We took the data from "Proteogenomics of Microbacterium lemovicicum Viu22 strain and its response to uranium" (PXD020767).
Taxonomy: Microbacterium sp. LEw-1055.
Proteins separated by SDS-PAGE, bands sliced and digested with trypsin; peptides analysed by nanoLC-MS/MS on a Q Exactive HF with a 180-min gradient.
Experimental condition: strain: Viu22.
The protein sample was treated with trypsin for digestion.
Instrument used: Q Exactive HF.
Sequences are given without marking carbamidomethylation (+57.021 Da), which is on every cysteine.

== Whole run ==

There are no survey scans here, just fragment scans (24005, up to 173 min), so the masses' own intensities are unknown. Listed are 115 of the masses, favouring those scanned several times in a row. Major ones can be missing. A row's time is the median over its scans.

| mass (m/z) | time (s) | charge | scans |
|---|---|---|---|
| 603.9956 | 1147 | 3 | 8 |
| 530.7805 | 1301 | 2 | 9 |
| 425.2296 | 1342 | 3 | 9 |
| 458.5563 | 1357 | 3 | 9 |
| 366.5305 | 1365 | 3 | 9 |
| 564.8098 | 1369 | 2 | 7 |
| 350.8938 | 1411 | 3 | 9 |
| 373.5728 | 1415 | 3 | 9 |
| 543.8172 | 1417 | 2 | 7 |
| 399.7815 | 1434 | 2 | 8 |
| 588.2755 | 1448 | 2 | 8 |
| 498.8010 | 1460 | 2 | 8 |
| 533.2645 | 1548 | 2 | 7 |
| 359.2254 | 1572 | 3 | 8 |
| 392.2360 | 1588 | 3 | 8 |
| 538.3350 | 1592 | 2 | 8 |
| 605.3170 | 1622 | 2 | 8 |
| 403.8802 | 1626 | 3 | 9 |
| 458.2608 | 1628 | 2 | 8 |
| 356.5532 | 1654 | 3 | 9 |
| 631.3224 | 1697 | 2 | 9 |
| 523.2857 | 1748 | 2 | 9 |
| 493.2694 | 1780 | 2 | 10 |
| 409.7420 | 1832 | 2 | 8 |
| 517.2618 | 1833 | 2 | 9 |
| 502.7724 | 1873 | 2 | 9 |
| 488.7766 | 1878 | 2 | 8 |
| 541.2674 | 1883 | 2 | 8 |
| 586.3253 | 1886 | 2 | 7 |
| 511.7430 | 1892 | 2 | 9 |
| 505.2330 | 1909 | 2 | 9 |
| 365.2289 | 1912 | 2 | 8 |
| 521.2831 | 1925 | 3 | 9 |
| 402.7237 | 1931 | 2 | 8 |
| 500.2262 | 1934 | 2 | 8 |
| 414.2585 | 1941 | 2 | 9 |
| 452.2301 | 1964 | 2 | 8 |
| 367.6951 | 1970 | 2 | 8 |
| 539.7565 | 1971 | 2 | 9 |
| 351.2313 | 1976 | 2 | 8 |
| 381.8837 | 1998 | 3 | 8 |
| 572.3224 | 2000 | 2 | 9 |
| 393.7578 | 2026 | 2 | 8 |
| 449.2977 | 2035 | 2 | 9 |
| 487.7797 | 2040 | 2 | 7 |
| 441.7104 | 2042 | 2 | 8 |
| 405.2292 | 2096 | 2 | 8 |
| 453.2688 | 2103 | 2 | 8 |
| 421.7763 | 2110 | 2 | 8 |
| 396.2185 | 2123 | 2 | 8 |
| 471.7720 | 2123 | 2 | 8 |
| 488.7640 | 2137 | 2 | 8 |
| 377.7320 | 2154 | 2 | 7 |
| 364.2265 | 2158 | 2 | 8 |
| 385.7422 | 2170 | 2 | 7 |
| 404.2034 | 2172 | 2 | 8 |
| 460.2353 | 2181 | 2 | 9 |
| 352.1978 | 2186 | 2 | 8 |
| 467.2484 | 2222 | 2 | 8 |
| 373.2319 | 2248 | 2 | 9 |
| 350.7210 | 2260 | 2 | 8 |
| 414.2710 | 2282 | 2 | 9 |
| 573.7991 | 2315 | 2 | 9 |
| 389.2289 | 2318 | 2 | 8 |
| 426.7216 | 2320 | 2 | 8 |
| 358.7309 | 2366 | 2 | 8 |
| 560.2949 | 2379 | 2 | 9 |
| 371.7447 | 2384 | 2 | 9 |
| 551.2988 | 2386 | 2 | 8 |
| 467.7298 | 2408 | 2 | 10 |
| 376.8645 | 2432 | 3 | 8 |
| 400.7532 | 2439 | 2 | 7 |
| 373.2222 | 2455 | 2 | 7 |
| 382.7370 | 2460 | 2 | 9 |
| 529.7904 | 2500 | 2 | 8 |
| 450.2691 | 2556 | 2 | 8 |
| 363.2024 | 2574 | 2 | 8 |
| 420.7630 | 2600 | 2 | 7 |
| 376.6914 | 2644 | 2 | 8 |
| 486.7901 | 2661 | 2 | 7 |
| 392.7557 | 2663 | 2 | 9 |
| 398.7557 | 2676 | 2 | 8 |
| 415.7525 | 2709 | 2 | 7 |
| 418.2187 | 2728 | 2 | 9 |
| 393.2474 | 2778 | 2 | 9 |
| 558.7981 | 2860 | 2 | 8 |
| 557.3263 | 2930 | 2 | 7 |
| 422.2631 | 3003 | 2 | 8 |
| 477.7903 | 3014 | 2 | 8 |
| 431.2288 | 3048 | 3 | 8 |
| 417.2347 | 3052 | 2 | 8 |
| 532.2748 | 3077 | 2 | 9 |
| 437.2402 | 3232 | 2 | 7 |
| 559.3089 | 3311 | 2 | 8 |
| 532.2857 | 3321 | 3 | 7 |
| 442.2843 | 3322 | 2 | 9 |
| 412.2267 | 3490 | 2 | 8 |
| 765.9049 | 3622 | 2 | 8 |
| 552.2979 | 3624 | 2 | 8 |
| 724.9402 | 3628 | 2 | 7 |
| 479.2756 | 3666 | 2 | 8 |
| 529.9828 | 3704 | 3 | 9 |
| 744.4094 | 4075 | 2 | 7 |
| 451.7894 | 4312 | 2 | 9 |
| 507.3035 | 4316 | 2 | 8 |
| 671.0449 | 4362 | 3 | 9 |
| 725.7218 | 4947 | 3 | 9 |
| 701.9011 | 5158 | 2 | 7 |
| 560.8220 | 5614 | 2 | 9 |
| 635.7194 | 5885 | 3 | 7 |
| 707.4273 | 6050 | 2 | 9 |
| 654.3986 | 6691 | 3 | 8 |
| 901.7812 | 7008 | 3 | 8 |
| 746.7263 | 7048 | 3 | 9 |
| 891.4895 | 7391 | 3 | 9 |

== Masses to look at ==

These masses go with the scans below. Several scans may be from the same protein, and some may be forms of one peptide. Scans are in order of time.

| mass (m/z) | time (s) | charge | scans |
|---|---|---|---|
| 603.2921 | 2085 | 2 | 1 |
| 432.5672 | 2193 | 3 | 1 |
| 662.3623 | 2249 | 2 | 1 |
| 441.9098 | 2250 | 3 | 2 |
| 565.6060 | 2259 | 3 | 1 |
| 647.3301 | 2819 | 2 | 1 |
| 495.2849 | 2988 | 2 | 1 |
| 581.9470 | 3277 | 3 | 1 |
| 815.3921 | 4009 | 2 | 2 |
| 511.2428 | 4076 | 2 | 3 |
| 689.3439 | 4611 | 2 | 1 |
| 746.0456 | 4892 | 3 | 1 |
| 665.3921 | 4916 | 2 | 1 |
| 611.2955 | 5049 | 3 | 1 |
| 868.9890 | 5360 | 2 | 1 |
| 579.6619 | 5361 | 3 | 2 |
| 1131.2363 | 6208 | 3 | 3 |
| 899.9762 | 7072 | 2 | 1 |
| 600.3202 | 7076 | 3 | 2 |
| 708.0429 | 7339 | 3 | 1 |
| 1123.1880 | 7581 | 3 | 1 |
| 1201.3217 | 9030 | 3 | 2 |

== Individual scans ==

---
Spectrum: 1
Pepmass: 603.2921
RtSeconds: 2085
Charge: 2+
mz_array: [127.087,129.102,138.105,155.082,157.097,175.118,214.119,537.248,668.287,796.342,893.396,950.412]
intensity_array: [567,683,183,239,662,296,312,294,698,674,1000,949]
Fragment annotation: 175.12 y(1); 537.25 y(4); 668.29 y(5); 796.34 y(7); 893.40 y(8); 950.41 y(9); 157.10 b(2); 129.10 a(2); 127.09 internal GP-CO; 155.08 internal GP; 214.12 internal GVG
Ranked matches: {"VGVGPGAMCTTR": 0.99}

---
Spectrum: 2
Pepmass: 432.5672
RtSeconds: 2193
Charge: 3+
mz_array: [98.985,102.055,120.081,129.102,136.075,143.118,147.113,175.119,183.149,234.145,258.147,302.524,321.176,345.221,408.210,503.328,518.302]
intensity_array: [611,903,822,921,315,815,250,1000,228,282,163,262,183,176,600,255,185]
Fragment annotation: 147.11 y(1); 234.15 y(2); 321.18 y(3); 408.21 y(4); 258.15 b(2); 518.30 b(4); 129.10 y(1)-H2O; 102.06 Imm-E; 120.08 Imm-F
Ranked matches: {"KELFAEGISSSK": 0.99}

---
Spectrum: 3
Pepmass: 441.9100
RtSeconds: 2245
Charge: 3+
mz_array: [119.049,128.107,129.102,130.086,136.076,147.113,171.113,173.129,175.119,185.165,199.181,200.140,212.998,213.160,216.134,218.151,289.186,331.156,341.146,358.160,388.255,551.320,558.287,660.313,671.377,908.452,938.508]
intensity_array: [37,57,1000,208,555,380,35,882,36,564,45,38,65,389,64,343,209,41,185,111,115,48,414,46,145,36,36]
Fragment annotation: 147.11 y(1); 218.15 y(2); 289.19 y(3); 388.26 y(4); 551.32 y(5); 660.31 b(6); 129.10 y(1)-H2O; 130.09 y(1)-NH3; 200.14 y(2)-H2O; 173.13 a(2); 171.11 internal VA; 216.13 internal SK; 358.16 internal DEL; 136.08 Imm-Y
Ranked matches: {"SLSKDELYVAAK": 0.99}

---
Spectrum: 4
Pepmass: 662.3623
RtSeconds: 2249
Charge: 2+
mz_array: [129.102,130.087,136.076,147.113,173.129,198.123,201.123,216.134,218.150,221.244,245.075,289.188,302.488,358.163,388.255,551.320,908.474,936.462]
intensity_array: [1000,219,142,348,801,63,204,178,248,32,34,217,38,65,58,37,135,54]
The same neutral mass as scan 3, in a different charge state and at about the same time. The peaks in common include scan 3's y(1), y(2), y(3), y(4) and y(5).
Fragment annotation: 147.11 y(1); 218.15 y(2); 289.19 y(3); 388.26 y(4); 551.32 y(5); 908.47 y(8); 201.12 b(2); 936.46 b(8); 129.10 y(1)-H2O; 130.09 y(1)-NH3; 173.13 a(2); 198.12 internal SK-H2O; 216.13 internal SK; 245.08 internal DE; 358.16 internal DEL; 136.08 Imm-Y
Ranked matches: {"SLSKDELYVAAK": 0.99}

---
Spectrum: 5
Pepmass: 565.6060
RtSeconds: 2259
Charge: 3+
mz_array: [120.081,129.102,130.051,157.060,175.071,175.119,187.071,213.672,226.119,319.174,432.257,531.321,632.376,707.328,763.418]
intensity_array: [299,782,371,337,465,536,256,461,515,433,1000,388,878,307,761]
Fragment annotation: 175.12 y(1); 319.17 y(3); 432.26 y(4); 531.32 y(5); 632.38 y(6); 763.42 y(7); 175.07 a(2); 187.07 internal EG
Ranked matches: {"DSTEGEANKMTVISGR": 0.90}

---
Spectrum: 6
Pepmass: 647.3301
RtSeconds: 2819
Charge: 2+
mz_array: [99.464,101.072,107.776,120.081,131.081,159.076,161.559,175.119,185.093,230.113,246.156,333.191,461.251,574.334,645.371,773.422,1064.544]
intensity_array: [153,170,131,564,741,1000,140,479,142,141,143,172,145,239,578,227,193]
Fragment annotation: 175.12 y(1); 246.16 y(2); 333.19 y(3); 461.25 y(4); 574.33 y(5); 645.37 y(6); 773.42 y(7); 1064.54 y(10); 159.08 b(2); 230.11 b(3); 131.08 a(2); 101.07 Imm-Q; 120.08 Imm-F
Ranked matches: {"SAASGFQALQSAR": 0.99}

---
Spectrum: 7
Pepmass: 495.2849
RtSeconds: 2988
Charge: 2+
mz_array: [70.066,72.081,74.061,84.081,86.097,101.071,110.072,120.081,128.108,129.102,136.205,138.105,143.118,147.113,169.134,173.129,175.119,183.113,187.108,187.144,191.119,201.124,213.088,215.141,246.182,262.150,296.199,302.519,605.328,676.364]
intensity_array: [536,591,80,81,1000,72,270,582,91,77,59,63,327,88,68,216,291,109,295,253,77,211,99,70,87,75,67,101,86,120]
Fragment annotation: 175.12 y(1); 262.15 y(2); 605.33 y(5); 676.36 y(6); 201.12 b(2); 183.11 b(2)-H2O; 296.20 b(3)-H2O; 173.13 a(2); 187.14 internal TL-CO; 215.14 internal TL; 72.08 Imm-V; 74.06 Imm-T; 86.10 Imm-L/I
Ranked matches: {"VTLATLESR": 0.99}

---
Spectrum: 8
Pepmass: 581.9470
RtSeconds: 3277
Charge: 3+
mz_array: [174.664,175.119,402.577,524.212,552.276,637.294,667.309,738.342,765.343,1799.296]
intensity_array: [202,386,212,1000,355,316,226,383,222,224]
Fragment annotation: 175.12 y(1); 552.28 y(4); 667.31 y(5); 738.34 y(6); 524.21 b(5); 637.29 b(6); 765.34 b(7)
Ranked matches: {"HGEEAIQLQADTFER": 0.99}

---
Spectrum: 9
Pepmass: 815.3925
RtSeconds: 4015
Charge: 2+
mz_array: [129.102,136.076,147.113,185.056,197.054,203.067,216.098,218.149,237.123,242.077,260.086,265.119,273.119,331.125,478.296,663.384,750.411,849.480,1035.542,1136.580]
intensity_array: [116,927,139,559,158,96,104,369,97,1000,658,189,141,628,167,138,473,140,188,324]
Fragment annotation: 147.11 y(1); 218.15 y(2); 478.30 y(4); 663.38 y(6); 750.41 y(7); 849.48 y(8); 1035.54 y(10); 1136.58 y(11); 203.07 b(2); 260.09 b(3); 331.13 b(4); 129.10 y(1)-H2O; 185.06 b(2)-H2O; 242.08 b(3)-H2O; 216.10 internal SGA; 237.12 internal YT-CO; 265.12 internal YT; 273.12 internal SGQ; 136.08 Imm-Y
Ranked matches: {"DSGAYTGEVSGQFLAK": 0.99}

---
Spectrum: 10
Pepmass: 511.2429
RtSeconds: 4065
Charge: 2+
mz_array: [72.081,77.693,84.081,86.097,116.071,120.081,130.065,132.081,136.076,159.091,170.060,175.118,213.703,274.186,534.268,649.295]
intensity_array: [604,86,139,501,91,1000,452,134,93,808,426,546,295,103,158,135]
Fragment annotation: 175.12 y(1); 274.19 y(2); 534.27 y(4); 649.30 y(5); 72.08 Imm-V; 159.09 Imm-W
Ranked matches: {"WSVDEMVR": 0.99}

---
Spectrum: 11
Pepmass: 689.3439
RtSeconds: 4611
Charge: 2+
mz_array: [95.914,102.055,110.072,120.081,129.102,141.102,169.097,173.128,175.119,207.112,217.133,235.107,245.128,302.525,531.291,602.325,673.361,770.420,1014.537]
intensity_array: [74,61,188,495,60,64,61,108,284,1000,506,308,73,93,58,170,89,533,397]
Fragment annotation: 175.12 y(1); 531.29 y(5); 602.33 y(6); 673.36 y(7); 770.42 y(8); 1014.54 y(10); 235.11 b(2); 207.11 a(2); 141.10 internal PA-CO; 169.10 internal PA; 217.13 internal PF-CO; 245.13 internal PF; 102.06 Imm-E; 120.08 Imm-F
Ranked matches: {"SFEPFPAAAGIDR": 0.99}

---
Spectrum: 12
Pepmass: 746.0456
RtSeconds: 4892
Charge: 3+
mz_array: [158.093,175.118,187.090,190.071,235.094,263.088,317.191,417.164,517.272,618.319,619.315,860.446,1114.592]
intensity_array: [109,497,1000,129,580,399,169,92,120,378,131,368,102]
Fragment annotation: 175.12 y(1); 317.19 y(3); 517.27 y(5); 618.32 y(6); 860.45 y(8); 263.09 b(2); 158.09 y(1)-NH3; 417.16 b(4)-H2O; 235.09 a(2)
Ranked matches: {"MMTAVGRPQFSAVLETAEAAR": 0.90}

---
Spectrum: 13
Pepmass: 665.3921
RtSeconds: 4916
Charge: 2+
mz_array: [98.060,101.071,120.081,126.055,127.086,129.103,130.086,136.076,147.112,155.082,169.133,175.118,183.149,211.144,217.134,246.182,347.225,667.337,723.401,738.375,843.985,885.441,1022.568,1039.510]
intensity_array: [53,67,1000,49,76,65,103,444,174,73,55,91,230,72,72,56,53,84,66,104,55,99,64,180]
Fragment annotation: 147.11 y(1); 246.18 y(2); 347.23 y(3); 1022.57 y(9); 723.40 b(7); 129.10 y(1)-H2O; 130.09 y(1)-NH3; 183.15 internal PI-CO; 211.14 internal PI; 101.07 Imm-Q; 120.08 Imm-F
Ranked matches: {"PPITSVQLFTVK": 0.90}
Looks chimeric with: SGFGPFASEIYR, 2+, precursor 665.83. Ions: 175.12 y(1); 667.34 y(5); 738.38 y(6); 885.44 y(7); 1039.51 y(9)

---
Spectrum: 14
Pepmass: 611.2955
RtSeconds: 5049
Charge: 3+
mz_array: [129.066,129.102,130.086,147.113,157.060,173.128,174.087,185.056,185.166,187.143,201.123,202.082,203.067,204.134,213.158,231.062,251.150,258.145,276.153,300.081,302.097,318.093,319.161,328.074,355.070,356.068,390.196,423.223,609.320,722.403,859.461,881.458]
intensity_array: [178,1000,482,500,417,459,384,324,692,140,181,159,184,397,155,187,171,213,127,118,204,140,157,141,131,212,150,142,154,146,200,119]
Fragment annotation: 147.11 y(1); 276.15 y(2); 423.22 y(3); 609.32 y(5); 722.40 y(6); 859.46 y(7); 202.08 b(2); 129.10 y(1)-H2O; 130.09 y(1)-NH3; 258.15 y(2)-H2O; 185.06 b(2)-NH3; 300.08 b(3)-NH3; 174.09 a(2); 302.10 internal DDA; 318.09 internal SDD
Ranked matches: {"NSDDAIDELHISVFEK": 0.90}

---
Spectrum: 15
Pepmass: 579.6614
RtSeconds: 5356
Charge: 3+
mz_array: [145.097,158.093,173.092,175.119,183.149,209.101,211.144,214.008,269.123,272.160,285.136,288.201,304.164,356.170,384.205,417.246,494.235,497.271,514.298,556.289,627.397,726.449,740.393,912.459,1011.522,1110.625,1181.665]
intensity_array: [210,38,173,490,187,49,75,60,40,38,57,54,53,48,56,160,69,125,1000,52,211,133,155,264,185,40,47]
Fragment annotation: 175.12 y(1); 304.16 y(2); 417.25 y(3); 514.30 y(4); 726.45 y(6); 173.09 b(2); 272.16 b(3); 556.29 b(5); 912.46 b(9); 1011.52 b(10); 158.09 y(1)-NH3; 497.27 y(4)-NH3; 145.10 a(2); 183.15 internal IP-CO; 209.10 internal HA; 211.14 internal IP; 285.14 internal FH; 356.17 internal FHA; 384.21 internal VFH
Ranked matches: {"TAVFHALGDVVIPLER": 0.99}

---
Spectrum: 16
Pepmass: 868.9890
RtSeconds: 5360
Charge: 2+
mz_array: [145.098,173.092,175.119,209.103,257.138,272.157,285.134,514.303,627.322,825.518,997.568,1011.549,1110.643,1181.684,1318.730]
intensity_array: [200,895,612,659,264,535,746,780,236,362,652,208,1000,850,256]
The same neutral mass as scan 15, at another charge and at about the same time. Recurring here: that scan's b(2), b(3), y(1) and y(4).
Fragment annotation: 175.12 y(1); 514.30 y(4); 825.52 y(7); 997.57 y(9); 1110.64 y(10); 1181.68 y(11); 1318.73 y(12); 173.09 b(2); 272.16 b(3); 627.32 b(6); 145.10 a(2); 209.10 internal HA; 257.14 internal FH-CO; 285.13 internal FH
Ranked matches: {"TAVFHALGDVVIPLER": 0.99}

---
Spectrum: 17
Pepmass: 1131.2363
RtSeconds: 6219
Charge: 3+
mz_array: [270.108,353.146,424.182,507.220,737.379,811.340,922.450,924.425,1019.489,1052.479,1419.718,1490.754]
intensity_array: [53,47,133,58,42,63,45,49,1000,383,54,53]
Fragment annotation: 1019.49 y(9); 1419.72 y(13); 1490.75 y(14); 811.34 b(7); 924.43 b(8); 1052.48 b(9); 737.38 y(14)-NH3++; 270.11 internal PGD; 424.18 internal PGPGD
Ranked matches: {"MANLDHEIQPGPGDTVILASSLIPGNENAVYR": 0.60}

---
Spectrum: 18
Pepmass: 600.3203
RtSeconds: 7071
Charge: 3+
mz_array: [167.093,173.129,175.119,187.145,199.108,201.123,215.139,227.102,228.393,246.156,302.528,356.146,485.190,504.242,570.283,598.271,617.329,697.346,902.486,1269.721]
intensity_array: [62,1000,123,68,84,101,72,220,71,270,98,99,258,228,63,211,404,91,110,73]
Fragment annotation: 175.12 y(1); 246.16 y(2); 504.24 y(4); 617.33 y(5); 201.12 b(2); 173.13 a(2); 187.15 internal TL-CO; 199.11 internal PE-CO; 215.14 internal TL; 227.10 internal PE; 356.15 internal PEE; 485.19 internal PEEE; 598.27 internal PEEEI
Ranked matches: {"TVPEEEIVATLIEEAR": 0.90}

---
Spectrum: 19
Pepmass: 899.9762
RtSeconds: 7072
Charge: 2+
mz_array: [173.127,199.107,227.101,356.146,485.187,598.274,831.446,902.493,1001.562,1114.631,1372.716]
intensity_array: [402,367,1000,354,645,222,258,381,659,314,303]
Fragment annotation: 831.45 y(7); 902.49 y(8); 1001.56 y(9); 1114.63 y(10); 1372.72 y(12); 173.13 a(2); 199.11 internal PE-CO; 227.10 internal PE
Ranked matches: {"TVPEEEIVATLIEEAR": 0.90}

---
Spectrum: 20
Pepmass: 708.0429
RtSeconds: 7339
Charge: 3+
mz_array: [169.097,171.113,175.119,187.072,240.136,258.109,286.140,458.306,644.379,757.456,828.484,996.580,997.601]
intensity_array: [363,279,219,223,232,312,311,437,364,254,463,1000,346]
Fragment annotation: 175.12 y(1); 458.31 y(4); 644.38 y(6); 757.46 y(7); 828.48 y(8); 996.58 y(10); 171.11 b(2); 286.14 b(3); 169.10 internal PA; 187.07 internal DA; 240.14 internal PAA; 258.11 internal ADA
Ranked matches: {"GLDADAIAAAAADPAALADLGLR": 0.90}

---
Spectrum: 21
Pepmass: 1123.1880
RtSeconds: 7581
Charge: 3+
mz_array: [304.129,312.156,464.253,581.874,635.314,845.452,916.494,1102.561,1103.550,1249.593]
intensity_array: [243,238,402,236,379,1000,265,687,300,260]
Fragment annotation: 464.25 y(4); 635.31 y(6); 845.45 y(8); 916.49 y(9); 1102.56 y(11); 312.16 internal PDV
Ranked matches: {"LGYSAYFPLPDVAFDDM(+15.99)EAFGEAPIGNGPYK": 0.60}

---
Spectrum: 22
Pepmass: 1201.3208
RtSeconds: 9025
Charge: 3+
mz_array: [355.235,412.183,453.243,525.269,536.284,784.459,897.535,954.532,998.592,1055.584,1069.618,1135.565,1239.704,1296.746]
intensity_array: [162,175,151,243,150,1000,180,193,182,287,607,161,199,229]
Fragment annotation: 784.46 y(7); 897.54 y(8); 998.59 y(9); 1069.62 y(10); 1296.75 y(13); 355.24 b(4); 954.53 b(9); 1055.58 b(10); 412.18 internal PEAN; 453.24 internal PQNL
Ranked matches: {"VLAAFPQNLTPEQQVGDALAELGGLATLPEANIIK": 0.60}

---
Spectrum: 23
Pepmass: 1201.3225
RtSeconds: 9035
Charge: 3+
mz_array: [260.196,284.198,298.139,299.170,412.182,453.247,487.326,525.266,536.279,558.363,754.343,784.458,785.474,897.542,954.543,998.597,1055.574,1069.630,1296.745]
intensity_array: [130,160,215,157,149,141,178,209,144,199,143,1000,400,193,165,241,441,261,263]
Fragment annotation: 260.20 y(2); 487.33 y(4); 558.36 y(5); 784.46 y(7); 897.54 y(8); 998.60 y(9); 1069.63 y(10); 1296.75 y(13); 284.20 b(3); 954.54 b(9); 298.14 internal PEA; 299.17 internal ANI; 412.18 internal PEAN; 453.25 internal PQNL; 525.27 internal PEANI
Ranked matches: {"VLAAFPQNLTPEQQVGDALAELGGLATLPEANIIK": 0.90}

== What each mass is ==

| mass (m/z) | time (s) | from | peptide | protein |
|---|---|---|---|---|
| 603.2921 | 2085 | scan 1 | VGVGPGAMCTTR | guaB1 |
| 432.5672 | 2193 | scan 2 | KELFAEGISSSK | guaB1 |
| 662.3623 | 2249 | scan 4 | SLSKDELYVAAK | - |
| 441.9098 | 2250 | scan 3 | SLSKDELYVAAK | - |
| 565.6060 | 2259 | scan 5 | DSTEGEANKMTVISGR | - |
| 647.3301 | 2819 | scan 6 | SAASGFQALQSAR | - |
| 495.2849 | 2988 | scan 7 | VTLATLESR | - |
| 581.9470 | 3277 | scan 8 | HGEEAIQLQADTFER | - |
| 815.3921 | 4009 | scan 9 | DSGAYTGEVSGQFLAK | - |
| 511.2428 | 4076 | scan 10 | WSVDEMVR | - |
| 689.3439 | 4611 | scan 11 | SFEPFPAAAGIDR | - |
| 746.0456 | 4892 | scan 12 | MMTAVGRPQFSAVLETAEAAR | guaB1 |
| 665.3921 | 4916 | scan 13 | PPITSVQLFTVK | - |
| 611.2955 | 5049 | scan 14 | NSDDAIDELHISVFEK | - |
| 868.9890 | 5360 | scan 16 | TAVFHALGDVVIPLER | - |
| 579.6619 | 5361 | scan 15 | TAVFHALGDVVIPLER | - |
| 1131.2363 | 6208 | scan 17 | MANLDHEIQPGPGDTVILASSLIPGNENAVYR (uncertain) | - |
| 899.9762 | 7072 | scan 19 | TVPEEEIVATLIEEAR | - |
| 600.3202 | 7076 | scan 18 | TVPEEEIVATLIEEAR | - |
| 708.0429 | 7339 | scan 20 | GLDADAIAAAAADPAALADLGLR | - |
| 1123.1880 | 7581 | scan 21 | LGYSAYFPLPDVAFDDM(+15.99)EAFGEAPIGNGPYK (uncertain) | - |
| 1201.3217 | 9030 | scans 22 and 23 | VLAAFPQNLTPEQQVGDALAELGGLATLPEANIIK | - |

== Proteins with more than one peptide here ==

- Scans 1, 2 and 12: 3 peptides of GMP reductase (guaB1, A0A2T7WXU0, Microbacterium testaceum). These scans cover residues 302-334 and 415-426 of its 486 residues.